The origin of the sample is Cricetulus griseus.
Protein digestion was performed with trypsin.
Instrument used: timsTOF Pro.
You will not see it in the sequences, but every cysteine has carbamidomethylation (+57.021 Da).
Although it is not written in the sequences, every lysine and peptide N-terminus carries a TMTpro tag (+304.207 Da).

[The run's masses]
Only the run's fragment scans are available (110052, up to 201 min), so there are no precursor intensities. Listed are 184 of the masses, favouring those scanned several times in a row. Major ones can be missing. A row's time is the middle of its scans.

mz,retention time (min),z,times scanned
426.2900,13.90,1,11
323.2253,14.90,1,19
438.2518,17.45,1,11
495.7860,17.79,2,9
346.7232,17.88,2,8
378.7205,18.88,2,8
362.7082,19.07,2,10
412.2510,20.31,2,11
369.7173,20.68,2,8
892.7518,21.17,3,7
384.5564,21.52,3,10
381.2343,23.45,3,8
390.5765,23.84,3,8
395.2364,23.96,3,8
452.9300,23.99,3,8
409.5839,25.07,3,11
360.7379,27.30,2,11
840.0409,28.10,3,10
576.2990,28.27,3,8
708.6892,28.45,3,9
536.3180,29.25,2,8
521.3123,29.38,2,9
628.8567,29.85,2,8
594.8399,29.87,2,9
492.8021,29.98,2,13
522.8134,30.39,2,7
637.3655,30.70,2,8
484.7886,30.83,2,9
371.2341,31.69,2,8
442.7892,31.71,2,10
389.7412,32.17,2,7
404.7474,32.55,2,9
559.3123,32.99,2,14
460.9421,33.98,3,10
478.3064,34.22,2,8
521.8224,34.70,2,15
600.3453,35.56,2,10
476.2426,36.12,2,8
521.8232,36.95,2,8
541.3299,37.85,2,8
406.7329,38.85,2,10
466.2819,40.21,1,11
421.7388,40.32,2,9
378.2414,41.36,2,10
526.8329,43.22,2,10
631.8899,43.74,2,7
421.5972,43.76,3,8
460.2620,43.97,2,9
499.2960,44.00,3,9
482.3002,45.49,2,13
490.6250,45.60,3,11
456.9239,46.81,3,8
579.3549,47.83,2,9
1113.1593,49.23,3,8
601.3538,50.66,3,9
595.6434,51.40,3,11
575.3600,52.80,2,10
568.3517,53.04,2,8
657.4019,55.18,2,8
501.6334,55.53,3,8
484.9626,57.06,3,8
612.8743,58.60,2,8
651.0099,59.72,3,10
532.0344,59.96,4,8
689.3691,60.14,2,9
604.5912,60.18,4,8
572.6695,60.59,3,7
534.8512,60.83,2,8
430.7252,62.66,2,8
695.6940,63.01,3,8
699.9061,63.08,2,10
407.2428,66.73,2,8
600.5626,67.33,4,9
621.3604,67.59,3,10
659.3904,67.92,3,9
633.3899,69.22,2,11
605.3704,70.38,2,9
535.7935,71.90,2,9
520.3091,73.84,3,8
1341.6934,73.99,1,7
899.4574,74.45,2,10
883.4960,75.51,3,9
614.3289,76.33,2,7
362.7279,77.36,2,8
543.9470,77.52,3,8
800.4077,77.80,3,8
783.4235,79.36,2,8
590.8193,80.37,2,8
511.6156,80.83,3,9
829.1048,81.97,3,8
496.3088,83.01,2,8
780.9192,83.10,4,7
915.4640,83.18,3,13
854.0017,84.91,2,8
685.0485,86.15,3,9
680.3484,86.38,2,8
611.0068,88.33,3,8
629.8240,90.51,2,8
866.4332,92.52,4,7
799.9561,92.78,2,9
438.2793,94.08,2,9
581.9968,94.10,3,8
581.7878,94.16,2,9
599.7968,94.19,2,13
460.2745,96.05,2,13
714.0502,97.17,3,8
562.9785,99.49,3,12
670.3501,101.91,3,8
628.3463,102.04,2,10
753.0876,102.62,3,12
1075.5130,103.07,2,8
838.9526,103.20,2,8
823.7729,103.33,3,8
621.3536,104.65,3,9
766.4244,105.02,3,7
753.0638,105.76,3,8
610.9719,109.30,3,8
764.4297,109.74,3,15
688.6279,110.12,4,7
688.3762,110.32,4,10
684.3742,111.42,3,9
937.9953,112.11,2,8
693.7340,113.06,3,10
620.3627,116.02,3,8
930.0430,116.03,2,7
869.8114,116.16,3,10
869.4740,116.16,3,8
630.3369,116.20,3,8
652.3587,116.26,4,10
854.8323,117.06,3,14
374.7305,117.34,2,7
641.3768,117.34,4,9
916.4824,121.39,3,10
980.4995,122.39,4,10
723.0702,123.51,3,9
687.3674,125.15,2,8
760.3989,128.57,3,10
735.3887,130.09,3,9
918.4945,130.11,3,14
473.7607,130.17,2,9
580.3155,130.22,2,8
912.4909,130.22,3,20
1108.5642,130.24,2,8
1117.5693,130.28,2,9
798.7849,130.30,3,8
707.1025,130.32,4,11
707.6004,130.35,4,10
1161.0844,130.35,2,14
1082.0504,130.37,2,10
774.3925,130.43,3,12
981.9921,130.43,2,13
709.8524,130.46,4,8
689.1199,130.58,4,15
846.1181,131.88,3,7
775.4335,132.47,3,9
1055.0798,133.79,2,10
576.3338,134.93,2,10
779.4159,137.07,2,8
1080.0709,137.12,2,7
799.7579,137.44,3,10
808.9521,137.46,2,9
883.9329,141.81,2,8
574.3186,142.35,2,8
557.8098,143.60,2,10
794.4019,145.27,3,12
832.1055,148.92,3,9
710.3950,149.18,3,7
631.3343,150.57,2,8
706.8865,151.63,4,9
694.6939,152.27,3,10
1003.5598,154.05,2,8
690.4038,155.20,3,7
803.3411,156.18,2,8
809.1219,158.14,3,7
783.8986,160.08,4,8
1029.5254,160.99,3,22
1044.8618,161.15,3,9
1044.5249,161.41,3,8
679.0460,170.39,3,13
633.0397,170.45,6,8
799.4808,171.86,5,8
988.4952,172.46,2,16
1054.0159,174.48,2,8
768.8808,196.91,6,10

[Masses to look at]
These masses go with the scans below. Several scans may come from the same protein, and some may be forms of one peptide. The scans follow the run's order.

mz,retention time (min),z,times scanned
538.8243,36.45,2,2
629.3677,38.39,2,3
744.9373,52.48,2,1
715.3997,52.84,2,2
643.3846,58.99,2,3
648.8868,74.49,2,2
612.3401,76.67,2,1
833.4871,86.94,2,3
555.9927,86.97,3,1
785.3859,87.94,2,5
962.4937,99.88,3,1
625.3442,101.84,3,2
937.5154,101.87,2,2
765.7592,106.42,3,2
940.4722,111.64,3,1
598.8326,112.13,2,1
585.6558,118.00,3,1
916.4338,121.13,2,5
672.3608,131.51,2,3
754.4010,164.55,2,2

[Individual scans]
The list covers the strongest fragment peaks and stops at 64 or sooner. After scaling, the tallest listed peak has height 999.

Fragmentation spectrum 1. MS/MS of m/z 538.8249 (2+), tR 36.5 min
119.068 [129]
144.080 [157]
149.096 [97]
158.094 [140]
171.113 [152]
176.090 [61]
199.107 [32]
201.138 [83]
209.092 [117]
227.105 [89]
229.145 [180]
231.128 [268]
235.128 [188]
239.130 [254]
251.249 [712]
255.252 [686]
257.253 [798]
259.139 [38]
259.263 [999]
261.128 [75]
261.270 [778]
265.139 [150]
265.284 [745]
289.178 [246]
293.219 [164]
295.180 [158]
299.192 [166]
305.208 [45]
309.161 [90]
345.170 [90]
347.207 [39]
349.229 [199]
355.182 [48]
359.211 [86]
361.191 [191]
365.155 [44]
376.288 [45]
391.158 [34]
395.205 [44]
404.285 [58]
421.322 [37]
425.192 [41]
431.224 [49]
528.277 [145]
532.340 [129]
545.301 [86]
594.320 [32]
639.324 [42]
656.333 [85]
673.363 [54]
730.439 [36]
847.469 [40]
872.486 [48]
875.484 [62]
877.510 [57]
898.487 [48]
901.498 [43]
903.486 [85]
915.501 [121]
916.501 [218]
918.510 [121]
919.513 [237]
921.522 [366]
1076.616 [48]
Peak assignments: 347.207 -> y3, 545.301 -> y5, 673.363 -> y6, 404.285 -> b1, 532.340 -> b2, 730.439 -> b4, 158.094 -> y1-NH3, 259.139 -> y2-NH3, 431.224 -> y4-NH3, 528.277 -> y5-NH3, 656.333 -> y6-NH3, 376.288 -> a1
Possible sequences:
1. VQPTATR 90%

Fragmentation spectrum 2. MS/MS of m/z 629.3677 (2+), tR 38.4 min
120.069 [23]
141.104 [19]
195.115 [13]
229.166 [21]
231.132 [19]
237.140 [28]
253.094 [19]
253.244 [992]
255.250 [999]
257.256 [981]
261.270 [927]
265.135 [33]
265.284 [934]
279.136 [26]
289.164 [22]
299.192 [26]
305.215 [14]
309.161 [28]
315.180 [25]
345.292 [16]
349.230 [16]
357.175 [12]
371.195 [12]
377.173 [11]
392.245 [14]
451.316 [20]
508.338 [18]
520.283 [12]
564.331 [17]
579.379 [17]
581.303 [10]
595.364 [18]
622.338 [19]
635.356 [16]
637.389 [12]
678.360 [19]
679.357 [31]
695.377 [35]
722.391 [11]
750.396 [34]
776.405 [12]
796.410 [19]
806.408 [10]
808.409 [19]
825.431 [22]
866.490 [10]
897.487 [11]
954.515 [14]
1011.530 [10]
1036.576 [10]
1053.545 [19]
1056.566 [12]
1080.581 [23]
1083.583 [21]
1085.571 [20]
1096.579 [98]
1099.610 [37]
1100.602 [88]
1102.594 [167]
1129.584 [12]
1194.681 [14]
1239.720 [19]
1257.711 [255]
Peak assignments: 451.316 -> y1, 508.338 -> y2, 579.379 -> y3, 866.490 -> y6, 392.245 -> b1, 679.357 -> b4, 750.396 -> b5, 564.331 -> a3, 305.215 -> intact tag
Possible sequences:
1. SEASAGK 85%
2. SPSSSGK 5%
The evidence is split between these peptides.

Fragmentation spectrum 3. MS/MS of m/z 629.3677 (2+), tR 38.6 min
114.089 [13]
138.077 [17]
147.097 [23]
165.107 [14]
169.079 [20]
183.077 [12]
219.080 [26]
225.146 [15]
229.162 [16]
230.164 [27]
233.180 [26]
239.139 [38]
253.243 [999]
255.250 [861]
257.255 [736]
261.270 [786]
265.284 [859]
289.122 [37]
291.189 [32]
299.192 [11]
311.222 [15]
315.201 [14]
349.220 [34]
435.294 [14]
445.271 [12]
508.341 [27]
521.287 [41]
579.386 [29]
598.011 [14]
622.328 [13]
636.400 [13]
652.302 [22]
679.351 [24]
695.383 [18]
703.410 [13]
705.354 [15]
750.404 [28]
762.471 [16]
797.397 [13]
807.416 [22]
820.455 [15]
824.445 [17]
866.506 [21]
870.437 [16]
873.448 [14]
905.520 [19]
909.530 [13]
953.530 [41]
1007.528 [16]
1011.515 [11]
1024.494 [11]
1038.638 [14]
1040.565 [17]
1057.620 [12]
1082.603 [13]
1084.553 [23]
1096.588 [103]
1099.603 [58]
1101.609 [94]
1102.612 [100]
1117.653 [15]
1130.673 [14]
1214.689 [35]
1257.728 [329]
The same precursor as scan 2 and at about the same time. The peaks in common include scan 2's b4, b5, y2, y3 and y6.
Peak assignments: 508.341 -> y2, 579.386 -> y3, 866.506 -> y6, 521.287 -> b2, 679.351 -> b4, 750.404 -> b5, 807.416 -> b6, 1257.728 -> parent
Possible sequences:
1. SEASAGK 90%

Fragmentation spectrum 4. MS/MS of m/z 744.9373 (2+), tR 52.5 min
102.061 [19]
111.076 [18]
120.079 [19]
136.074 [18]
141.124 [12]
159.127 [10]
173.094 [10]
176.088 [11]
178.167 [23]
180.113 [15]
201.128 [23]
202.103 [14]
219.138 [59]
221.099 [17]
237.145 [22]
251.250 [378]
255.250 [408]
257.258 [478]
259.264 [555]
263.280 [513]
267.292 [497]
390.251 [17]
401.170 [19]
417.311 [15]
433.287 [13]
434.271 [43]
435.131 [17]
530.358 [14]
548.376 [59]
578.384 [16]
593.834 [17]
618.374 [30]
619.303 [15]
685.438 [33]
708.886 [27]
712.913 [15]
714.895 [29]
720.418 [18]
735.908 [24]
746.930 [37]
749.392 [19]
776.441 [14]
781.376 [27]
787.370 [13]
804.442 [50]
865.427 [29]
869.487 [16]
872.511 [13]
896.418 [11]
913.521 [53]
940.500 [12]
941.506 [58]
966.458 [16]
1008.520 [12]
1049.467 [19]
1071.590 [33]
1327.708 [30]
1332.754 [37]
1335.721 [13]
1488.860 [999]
Peak assignments: 548.376 -> y2, 685.438 -> y3, 1071.590 -> y7, 618.374 -> b3, 804.442 -> b5, 941.506 -> b6
Possible sequences:
1. IAEGEHPK 90%

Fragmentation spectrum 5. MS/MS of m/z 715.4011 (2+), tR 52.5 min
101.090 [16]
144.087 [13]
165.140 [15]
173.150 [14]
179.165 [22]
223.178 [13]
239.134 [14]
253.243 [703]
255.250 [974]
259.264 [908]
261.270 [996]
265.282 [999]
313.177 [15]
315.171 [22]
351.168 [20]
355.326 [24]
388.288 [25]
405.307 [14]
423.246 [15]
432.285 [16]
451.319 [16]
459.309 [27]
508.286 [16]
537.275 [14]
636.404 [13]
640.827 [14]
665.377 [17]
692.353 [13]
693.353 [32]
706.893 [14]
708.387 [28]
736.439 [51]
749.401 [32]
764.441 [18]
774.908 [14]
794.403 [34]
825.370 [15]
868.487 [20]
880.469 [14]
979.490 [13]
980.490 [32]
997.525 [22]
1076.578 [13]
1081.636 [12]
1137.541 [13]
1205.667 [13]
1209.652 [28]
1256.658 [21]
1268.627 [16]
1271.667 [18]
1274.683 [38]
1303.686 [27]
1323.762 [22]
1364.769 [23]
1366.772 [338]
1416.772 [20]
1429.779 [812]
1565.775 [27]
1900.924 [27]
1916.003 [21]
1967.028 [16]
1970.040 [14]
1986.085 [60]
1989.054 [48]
Peak assignments: 451.319 -> y1, 636.404 -> y3, 868.487 -> y5, 997.525 -> y6, 693.353 -> b3, 794.403 -> b4, 979.490 -> b6, 980.490 -> y6-NH3, 706.893 -> parent-NH3^2
Possible sequences:
1. QEMTGQK 90%

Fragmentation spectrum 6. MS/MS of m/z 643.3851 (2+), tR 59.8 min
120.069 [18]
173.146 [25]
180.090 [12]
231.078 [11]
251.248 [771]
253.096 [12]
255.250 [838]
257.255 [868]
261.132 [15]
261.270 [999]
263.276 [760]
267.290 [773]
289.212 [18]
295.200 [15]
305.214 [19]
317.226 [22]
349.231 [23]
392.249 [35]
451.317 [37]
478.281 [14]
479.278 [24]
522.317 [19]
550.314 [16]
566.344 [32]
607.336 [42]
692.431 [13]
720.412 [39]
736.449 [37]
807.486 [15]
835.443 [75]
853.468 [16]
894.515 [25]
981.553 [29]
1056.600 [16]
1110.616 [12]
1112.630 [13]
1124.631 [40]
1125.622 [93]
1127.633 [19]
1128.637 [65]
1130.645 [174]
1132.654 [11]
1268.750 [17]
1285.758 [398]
Peak assignments: 451.317 -> y1, 566.344 -> y2, 736.449 -> y4, 807.486 -> y5, 894.515 -> y6, 392.249 -> b1, 479.278 -> b2, 550.314 -> b3, 607.336 -> b4, 720.412 -> b5, 835.443 -> b6, 522.317 -> a3, 1285.758 -> parent, 305.214 -> intact tag
Possible sequences:
1. SSAGLDK 90%

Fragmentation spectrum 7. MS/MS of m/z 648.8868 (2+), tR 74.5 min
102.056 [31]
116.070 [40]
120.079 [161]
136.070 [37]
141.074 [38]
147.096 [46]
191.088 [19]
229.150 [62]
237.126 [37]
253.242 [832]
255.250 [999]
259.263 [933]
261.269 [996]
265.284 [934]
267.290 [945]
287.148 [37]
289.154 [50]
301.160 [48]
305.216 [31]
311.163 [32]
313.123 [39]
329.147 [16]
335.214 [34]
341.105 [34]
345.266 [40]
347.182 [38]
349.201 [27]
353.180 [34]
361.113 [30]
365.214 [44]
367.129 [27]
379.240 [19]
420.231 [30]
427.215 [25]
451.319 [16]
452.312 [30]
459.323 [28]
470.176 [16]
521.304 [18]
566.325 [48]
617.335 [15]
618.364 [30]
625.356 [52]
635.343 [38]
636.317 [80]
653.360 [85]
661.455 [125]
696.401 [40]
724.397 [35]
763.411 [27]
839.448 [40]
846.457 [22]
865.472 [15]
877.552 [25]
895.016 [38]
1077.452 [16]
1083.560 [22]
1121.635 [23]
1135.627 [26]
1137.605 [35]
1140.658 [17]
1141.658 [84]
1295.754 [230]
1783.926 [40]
Peak assignments: -
Possible sequences: unidentified

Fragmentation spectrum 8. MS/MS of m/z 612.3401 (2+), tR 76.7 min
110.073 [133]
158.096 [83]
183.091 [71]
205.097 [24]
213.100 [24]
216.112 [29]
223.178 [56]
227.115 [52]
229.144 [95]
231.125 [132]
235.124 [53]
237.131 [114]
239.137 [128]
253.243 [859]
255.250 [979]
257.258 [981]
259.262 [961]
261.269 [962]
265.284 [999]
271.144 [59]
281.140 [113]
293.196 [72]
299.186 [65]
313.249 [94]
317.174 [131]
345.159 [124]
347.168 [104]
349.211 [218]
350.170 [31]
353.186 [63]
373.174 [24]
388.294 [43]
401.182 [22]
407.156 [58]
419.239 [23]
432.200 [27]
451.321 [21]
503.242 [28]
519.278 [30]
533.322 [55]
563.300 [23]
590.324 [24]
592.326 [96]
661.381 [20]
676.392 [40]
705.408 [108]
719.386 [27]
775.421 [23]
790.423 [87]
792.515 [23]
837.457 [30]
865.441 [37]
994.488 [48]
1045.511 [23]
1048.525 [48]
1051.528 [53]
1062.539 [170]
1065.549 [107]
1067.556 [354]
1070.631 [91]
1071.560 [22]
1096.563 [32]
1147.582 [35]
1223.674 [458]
Peak assignments: 719.386 -> y6, 790.423 -> y7, 592.326 -> b3, 705.408 -> b4, 865.441 -> b5, 1223.674 -> parent
Possible sequences:
1. EASLCALR 90%

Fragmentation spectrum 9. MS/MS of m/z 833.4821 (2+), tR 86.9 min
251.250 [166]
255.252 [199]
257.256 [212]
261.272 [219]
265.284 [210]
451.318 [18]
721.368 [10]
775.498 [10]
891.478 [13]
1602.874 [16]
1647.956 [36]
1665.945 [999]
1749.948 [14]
Peak assignments: 451.318 -> y1, 775.498 -> y4, 721.368 -> b4, 891.478 -> b6
Possible sequences:
1. TEEGLGPNIK 90%

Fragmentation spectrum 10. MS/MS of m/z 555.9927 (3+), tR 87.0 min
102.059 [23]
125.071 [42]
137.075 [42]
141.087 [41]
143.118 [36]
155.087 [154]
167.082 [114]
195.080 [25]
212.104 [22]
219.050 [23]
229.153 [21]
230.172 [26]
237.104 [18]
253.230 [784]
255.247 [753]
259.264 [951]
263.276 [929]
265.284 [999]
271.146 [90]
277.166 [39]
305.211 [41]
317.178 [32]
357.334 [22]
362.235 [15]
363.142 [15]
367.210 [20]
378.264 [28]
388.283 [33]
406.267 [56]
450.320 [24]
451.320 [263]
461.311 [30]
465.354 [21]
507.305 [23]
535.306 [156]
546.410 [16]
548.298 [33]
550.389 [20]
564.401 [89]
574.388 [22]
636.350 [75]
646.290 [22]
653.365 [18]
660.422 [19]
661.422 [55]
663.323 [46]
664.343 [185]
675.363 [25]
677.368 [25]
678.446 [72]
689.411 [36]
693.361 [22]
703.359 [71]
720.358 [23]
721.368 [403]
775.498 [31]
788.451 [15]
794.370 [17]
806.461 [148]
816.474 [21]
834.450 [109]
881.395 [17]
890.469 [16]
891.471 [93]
The same neutral mass as scan 9, in a different charge state and at about the same time. Recurring here: that scan's b4, b6, y1 and y4.
Peak assignments: 451.320 -> y1, 564.401 -> y2, 678.446 -> y3, 775.498 -> y4, 406.267 -> b1, 535.306 -> b2, 664.343 -> b3, 721.368 -> b4, 834.450 -> b5, 891.471 -> b6, 661.422 -> y3-NH3, 703.359 -> b4-H2O, 378.264 -> a1, 507.305 -> a2, 636.350 -> a3, 806.461 -> a5
Possible sequences:
1. TEEGLGPNIK 99%

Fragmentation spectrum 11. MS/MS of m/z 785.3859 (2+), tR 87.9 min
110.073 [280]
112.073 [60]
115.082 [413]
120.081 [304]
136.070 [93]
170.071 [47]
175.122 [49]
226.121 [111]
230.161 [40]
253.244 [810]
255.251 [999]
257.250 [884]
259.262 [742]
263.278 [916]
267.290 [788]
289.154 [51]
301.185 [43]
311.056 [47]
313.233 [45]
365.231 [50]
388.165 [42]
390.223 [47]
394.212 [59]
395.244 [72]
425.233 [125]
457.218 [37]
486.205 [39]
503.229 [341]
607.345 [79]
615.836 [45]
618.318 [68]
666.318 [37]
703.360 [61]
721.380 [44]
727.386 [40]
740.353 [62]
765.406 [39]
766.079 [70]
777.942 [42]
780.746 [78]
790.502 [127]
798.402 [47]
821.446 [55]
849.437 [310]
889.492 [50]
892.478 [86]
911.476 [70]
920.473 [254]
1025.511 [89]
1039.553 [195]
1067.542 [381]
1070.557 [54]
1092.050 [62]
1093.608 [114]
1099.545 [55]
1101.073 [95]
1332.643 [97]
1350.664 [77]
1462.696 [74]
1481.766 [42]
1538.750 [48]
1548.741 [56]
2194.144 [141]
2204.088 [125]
Peak assignments: 503.229 -> y4, 721.380 -> b5, 849.437 -> b6, 920.473 -> b7, 1067.542 -> b8, 388.165 -> y3-H2O, 486.205 -> y4-NH3, 821.446 -> a6, 892.478 -> a7, 1039.553 -> a8, 120.081 -> imm F
Possible sequences:
1. SNTGGQAFPQCV 85%
2. something unlisted 15%

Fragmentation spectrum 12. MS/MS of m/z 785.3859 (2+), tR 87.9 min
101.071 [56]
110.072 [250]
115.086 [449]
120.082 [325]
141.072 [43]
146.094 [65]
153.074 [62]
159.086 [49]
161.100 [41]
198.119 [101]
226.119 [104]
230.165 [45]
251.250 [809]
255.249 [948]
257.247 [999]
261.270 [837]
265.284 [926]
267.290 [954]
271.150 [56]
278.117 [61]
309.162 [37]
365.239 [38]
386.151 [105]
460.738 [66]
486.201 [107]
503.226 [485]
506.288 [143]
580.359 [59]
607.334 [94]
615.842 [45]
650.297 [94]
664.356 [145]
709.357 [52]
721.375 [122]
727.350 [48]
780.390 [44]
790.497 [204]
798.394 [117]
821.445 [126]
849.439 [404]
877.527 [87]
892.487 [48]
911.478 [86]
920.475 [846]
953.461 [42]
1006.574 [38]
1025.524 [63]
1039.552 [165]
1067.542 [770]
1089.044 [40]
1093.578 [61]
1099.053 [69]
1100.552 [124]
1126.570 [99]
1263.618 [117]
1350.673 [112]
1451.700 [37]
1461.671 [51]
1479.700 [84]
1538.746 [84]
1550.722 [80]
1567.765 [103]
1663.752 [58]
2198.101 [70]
Same precursor as scan 11 and at about the same time. Recurring here: scan 11's b5, b6, b7, b8 and y4.
Peak assignments: 278.117 -> y2, 503.226 -> y4, 650.297 -> y5, 506.288 -> b2, 607.334 -> b3, 664.356 -> b4, 721.375 -> b5, 849.439 -> b6, 920.475 -> b7, 1067.542 -> b8, 486.201 -> y4-NH3, 821.445 -> a6, 1039.552 -> a8, 386.151 -> int(PQC), 101.071 -> imm Q, 120.082 -> imm F
Possible sequences:
1. SNTGGQAFPQCV 99%

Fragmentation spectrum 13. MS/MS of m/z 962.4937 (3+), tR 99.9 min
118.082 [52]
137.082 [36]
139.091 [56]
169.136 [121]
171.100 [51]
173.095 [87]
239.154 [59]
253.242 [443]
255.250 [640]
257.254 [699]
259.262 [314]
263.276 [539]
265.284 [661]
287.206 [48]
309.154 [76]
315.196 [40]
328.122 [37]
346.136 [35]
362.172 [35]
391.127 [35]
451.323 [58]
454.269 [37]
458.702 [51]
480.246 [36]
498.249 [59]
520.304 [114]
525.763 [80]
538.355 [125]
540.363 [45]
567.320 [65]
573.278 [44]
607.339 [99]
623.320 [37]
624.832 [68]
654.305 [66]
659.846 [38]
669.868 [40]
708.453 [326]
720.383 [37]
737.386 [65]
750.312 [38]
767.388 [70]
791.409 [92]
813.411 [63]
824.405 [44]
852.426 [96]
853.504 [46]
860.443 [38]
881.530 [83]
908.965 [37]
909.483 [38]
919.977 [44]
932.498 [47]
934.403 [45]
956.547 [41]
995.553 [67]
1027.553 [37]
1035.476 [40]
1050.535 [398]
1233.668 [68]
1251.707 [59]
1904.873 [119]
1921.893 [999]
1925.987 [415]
Peak assignments: 451.323 -> y1, 538.355 -> y2, 708.453 -> y4, 1251.707 -> y10, 669.868 -> y11^2, 720.383 -> y12^2, 520.304 -> b2, 607.339 -> b3, 791.409 -> b5, 1050.535 -> b7, 1233.668 -> y10-H2O, 909.483 -> y16-H2O^2
Possible sequences:
1. QSSPSCVPVAETSSIGNGDGISK 90%

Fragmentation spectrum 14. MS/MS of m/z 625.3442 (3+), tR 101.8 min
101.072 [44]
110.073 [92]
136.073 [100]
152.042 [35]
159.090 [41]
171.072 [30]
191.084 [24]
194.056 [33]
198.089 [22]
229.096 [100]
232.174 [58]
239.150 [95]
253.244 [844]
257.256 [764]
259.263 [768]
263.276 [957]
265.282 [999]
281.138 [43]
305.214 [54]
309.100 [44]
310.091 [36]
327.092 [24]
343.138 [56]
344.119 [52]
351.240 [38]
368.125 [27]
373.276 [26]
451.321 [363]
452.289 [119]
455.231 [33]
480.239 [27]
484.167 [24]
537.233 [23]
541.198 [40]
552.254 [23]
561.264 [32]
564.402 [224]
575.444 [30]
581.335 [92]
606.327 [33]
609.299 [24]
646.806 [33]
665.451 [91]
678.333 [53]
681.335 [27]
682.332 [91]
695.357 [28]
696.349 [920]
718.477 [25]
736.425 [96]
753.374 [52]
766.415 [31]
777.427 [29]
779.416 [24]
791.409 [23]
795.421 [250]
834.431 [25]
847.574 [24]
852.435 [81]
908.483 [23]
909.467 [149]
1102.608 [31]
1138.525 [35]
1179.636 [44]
Peak assignments: 451.321 -> y1, 564.402 -> y2, 665.451 -> y3, 452.289 -> b1, 581.335 -> b2, 696.349 -> b3, 795.421 -> b4, 852.435 -> b5, 909.467 -> b6, 1138.525 -> b8, 718.477 -> y4-H2O, 678.333 -> b3-H2O, 834.431 -> b5-H2O, 344.119 -> int(GGND), 305.214 -> intact tag
Possible sequences:
1. FEDVGGNDATLK 99%

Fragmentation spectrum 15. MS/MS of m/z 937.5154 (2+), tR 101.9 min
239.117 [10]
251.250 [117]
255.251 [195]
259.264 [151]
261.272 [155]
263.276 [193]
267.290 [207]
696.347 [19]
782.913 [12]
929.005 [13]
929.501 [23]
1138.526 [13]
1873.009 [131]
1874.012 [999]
Peak assignments: 696.347 -> b3, 1138.526 -> b8, 929.005 -> parent-NH3^2, 1874.012 -> parent, 929.501 -> parent-NH3^2 13C
Possible sequences:
1. FEDVGGNDATLK 60%
2. something unlisted 40%

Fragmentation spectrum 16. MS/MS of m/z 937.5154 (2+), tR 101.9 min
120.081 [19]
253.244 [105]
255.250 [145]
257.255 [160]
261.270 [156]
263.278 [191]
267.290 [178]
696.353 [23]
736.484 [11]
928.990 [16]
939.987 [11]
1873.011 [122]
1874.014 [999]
Peak assignments: 736.484 -> y4, 696.353 -> b3, 928.990 -> parent-NH3^2, 1874.014 -> parent, 120.081 -> imm F
Possible sequences:
1. FEDVGGNDATLK 60%
2. something unlisted 40%

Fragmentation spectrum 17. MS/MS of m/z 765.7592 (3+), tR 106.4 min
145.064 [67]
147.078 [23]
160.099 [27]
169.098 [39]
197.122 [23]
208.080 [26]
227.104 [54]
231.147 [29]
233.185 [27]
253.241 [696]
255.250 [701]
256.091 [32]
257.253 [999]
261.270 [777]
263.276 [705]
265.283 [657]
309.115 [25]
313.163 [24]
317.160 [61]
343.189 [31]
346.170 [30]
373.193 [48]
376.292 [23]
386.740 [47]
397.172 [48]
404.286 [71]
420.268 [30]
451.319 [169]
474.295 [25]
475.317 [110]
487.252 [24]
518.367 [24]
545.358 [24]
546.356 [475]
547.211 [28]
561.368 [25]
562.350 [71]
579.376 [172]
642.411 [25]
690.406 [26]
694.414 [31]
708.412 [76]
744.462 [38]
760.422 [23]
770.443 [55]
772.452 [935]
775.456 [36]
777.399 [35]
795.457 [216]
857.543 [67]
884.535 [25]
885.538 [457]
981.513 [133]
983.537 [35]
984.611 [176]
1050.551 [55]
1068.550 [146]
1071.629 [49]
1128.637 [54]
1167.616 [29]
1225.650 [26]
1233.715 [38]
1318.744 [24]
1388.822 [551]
Peak assignments: 451.319 -> y1, 579.376 -> y2, 708.412 -> y3, 795.457 -> y4, 981.513 -> y6, 1068.550 -> y7, 1167.616 -> y8, 404.286 -> b1, 475.317 -> b2, 546.356 -> b3, 772.452 -> b5, 885.538 -> b6, 984.611 -> b7, 1071.629 -> b8, 1128.637 -> b9, 561.368 -> y2-H2O, 562.350 -> y2-NH3, 690.406 -> y3-H2O, 1050.551 -> y7-H2O, 376.292 -> a1, 518.367 -> a3, 857.543 -> a6
Possible sequences:
1. VAAPEIVSGVSGESEQK 99%

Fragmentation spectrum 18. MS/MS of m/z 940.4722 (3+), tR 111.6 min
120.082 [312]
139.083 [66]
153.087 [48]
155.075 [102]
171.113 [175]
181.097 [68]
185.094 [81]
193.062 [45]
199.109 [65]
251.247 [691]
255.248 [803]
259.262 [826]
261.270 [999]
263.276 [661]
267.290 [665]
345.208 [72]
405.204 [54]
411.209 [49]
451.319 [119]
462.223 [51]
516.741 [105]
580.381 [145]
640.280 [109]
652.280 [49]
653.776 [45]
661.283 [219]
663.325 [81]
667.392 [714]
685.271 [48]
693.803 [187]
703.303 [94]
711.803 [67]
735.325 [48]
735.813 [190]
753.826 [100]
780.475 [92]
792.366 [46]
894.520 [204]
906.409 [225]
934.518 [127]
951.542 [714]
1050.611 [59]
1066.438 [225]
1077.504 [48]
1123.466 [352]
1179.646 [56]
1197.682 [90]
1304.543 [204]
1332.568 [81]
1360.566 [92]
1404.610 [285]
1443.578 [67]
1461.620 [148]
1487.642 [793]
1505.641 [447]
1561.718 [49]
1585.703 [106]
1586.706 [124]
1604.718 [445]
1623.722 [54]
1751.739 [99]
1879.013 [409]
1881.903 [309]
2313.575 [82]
Peak assignments: 451.319 -> y1, 667.392 -> y3, 780.475 -> y4, 894.520 -> y5, 951.542 -> y6, 1050.611 -> y7, 1197.682 -> y8, 663.325 -> b3, 792.366 -> b4, 906.409 -> b5, 1066.438 -> b6, 1123.466 -> b7, 934.518 -> y6-NH3, 1304.543 -> b9-NH3, 1404.610 -> b10-H2O, 1505.641 -> b11-H2O, 1604.718 -> b12-H2O, 120.082 -> imm F
Possible sequences:
1. ENDENCGPTTTVFVGNISEK 99%

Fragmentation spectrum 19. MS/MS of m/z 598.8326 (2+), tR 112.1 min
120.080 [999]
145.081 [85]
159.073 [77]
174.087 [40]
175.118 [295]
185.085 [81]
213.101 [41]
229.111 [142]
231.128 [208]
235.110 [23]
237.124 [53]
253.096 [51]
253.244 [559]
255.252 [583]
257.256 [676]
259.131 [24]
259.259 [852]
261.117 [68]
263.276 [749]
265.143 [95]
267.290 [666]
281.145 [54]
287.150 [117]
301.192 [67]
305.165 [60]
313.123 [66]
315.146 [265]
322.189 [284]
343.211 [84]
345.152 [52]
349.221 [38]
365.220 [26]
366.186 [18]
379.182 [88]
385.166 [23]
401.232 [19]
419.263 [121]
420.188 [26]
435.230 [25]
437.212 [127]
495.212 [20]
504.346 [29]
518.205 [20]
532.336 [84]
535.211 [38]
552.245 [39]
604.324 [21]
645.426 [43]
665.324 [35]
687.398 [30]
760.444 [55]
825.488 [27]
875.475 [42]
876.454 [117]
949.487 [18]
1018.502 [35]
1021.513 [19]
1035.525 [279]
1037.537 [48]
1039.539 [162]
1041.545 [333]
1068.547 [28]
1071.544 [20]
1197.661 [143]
Peak assignments: 175.118 -> y1, 322.189 -> y2, 437.212 -> y3, 552.245 -> y4, 665.324 -> y5, 419.263 -> b1, 532.336 -> b2, 645.426 -> b3, 760.444 -> b4, 875.475 -> b5, 305.165 -> y2-NH3, 420.188 -> y3-NH3, 535.211 -> y4-NH3, 504.346 -> a2, 120.080 -> imm F
Possible sequences:
1. NILDDFR 99%

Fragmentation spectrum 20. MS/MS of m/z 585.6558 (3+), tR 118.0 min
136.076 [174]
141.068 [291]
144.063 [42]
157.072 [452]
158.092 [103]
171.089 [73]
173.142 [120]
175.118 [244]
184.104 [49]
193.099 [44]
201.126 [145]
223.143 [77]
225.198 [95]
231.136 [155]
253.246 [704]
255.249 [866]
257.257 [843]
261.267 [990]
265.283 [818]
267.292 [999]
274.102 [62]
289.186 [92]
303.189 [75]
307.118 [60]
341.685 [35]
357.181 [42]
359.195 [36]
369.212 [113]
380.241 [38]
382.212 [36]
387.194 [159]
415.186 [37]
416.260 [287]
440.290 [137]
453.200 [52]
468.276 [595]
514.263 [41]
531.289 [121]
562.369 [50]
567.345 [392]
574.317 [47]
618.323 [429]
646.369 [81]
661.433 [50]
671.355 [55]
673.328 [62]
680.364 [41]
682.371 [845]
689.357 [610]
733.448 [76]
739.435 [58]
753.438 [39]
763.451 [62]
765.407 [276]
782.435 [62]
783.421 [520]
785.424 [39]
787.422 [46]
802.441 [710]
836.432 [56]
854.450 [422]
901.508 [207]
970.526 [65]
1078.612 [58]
Peak assignments: 175.118 -> y1, 416.260 -> y3, 531.289 -> y4, 618.323 -> y5, 689.357 -> y6, 802.441 -> y7, 901.508 -> y8, 468.276 -> b1, 567.345 -> b2, 682.371 -> b3, 783.421 -> b4, 854.450 -> b5, 158.092 -> y1-NH3, 514.263 -> y4-NH3, 765.407 -> b4-H2O, 274.102 -> int(ASD), 136.076 -> imm Y
Possible sequences:
1. YVDTAVLASDLQR 99%

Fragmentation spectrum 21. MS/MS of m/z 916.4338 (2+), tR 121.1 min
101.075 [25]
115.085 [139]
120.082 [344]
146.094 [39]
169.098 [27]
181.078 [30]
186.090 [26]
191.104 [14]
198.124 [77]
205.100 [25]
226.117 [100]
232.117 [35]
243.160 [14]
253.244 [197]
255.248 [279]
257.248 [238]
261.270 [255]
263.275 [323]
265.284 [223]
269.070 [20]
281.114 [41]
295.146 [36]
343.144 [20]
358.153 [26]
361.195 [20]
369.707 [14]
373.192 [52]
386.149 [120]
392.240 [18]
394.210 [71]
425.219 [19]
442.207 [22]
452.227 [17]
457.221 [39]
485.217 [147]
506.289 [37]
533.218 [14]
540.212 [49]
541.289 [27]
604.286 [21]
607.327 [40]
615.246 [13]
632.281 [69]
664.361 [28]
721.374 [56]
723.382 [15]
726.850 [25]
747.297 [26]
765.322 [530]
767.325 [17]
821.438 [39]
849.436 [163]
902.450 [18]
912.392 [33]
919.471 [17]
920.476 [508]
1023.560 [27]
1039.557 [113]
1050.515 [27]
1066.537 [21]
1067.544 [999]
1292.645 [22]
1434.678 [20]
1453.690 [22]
Against scan 11, this peptide measures about 262.10 Da heavier. The peaks in common include that scan's b5, b6, b7 and b8. Shifted by that mass: scan 11's y4 to 765.322 (y6 here).
Peak assignments: 281.114 -> y2, 540.212 -> y4, 765.322 -> y6, 912.392 -> y7, 392.240 -> b1, 506.289 -> b2, 607.327 -> b3, 664.361 -> b4, 721.374 -> b5, 849.436 -> b6, 920.476 -> b7, 1067.544 -> b8, 1292.645 -> b10, 1050.515 -> b8-NH3, 1434.678 -> b11-H2O, 821.438 -> a6, 198.124 -> int(PQ-CO), 226.117 -> int(PQ), 386.149 -> int(PQC), 485.217 -> int(PQCV), 533.218 -> int(FPQC), 632.281 -> int(PQCVF), 120.082 -> imm F
Possible sequences:
1. SNTGGQAFPQCVFD 99%

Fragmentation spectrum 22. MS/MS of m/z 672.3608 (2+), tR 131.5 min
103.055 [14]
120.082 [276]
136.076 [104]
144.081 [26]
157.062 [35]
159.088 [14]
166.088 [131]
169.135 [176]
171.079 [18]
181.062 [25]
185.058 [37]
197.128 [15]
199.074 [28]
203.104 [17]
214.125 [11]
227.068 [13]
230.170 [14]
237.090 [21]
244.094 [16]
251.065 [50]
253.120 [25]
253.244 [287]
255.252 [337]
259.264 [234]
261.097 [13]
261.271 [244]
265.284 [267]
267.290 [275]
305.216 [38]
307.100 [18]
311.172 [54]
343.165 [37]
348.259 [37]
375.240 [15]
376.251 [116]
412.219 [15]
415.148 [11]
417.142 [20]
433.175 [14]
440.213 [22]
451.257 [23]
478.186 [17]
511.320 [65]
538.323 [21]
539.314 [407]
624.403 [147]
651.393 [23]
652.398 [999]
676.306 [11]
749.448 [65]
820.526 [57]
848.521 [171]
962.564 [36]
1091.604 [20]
Peak assignments: 166.088 -> y1, 253.120 -> y2, 376.251 -> b1, 539.314 -> b2, 652.398 -> b3, 749.448 -> b4, 848.521 -> b5, 962.564 -> b6, 1091.604 -> b7, 478.186 -> y4-H2O, 348.259 -> a1, 511.320 -> a2, 624.403 -> a3, 820.526 -> a5, 169.135 -> int(PV-CO), 197.128 -> int(PV), 244.094 -> int(NE), 311.172 -> int(PVN), 440.213 -> int(PVNE), 120.082 -> imm F, 136.076 -> imm Y, 305.216 -> intact tag
Possible sequences:
1. AYLPVNESF 99%

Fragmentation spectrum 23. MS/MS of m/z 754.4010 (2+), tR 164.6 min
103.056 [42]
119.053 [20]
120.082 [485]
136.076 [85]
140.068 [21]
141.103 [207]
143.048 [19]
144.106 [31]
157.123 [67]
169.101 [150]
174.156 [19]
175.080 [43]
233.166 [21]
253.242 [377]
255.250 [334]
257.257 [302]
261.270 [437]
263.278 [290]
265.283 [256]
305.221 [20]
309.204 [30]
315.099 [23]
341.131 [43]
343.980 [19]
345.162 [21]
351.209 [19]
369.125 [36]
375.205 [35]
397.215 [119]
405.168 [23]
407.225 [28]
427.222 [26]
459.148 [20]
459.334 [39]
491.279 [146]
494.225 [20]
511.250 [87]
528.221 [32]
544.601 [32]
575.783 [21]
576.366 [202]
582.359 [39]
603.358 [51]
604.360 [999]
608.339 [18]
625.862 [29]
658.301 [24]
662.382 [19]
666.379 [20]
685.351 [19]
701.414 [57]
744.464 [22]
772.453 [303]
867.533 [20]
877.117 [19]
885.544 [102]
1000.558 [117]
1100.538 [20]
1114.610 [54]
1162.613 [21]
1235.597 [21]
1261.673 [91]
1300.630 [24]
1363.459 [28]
Peak assignments: 491.279 -> b2, 604.360 -> b3, 701.414 -> b4, 772.453 -> b5, 885.544 -> b6, 1000.558 -> b7, 1114.610 -> b8, 1261.673 -> b9, 867.533 -> b6-H2O, 576.366 -> a3, 375.205 -> int(NFL), 511.250 -> int(PALDN), 120.082 -> imm F
Possible sequences:
1. EGIPALDNFLD 99%

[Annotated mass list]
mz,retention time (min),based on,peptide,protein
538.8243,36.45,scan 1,VQPTATR,Isyna1
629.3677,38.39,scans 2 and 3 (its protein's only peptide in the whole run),SEASAGK,Zinc finger protein 383 isoform X3 (A0A9J7H6P1) (rests on one peptide)
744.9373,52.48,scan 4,IAEGEHPK,Dolichyl-diphosphooligosaccharide--protein glycosyltransferase subunit STT3B (A0A8C2QNK8)
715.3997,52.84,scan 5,QEMTGQK,Nvl
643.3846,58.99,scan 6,SSAGLDK,Isyna1
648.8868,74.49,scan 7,not assigned,-
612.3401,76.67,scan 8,EASLCALR,Nvl
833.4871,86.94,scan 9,TEEGLGPNIK,Dolichyl-diphosphooligosaccharide--protein glycosyltransferase subunit STT3B (A0A8C2QNK8)
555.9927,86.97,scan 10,TEEGLGPNIK,Dolichyl-diphosphooligosaccharide--protein glycosyltransferase subunit STT3B (A0A8C2QNK8)
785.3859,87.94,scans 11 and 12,SNTGGQAFPQCV,EEF2
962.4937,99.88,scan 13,QSSPSCVPVAETSSIGNGDGISK,Mitogen-activated protein kinase kinase kinase kinase (A0A8C2LDA8)
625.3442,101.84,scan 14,FEDVGGNDATLK,Nvl
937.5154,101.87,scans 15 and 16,FEDVGGNDATLK (uncertain),"Nvl, if the peptide is right"
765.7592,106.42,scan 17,VAAPEIVSGVSGESEQK,Nvl
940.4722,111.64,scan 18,ENDENCGPTTTVFVGNISEK,RNA-binding protein 25 (G3HNF0)
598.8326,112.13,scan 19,NILDDFR,Dolichyl-diphosphooligosaccharide--protein glycosyltransferase subunit STT3B (A0A8C2QNK8)
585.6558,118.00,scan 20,YVDTAVLASDLQR,Nvl
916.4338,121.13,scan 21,SNTGGQAFPQCVFD,EEF2
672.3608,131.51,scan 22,AYLPVNESF,EEF2
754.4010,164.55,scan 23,EGIPALDNFLD,EEF2

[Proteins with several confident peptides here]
- Scans 1 and 6: 2 peptides of Inositol-3-phosphate synthase 1 (Isyna1, A0A061IMX3). These scans cover residues 41-47 and 216-222 of its 558 residues.
- Scans 4, 9, 10 and 19: 3 peptides of Dolichyl-diphosphooligosaccharide--protein glycosyltransferase subunit STT3B (A0A8C2QNK8). These scans cover residues 525-534, 577-583 and 679-686 of its 824 residues.
- Scans 5, 8, 14, 17 and 20: 5 peptides of Nuclear valosin-containing protein-like (Nvl, A0A8C2LNT3). These scans cover residues 29-41, 263-274, 328-344 and 797-811 of its 854 residues. Scans 15 and 16 may belong here too.
- Scans 11, 12, 21, 22 and 23: 4 peptides of Elongation factor 2 (EEF2, P09445). These scans cover residues 786-794, 802-815 and 846-856 of its 858 residues.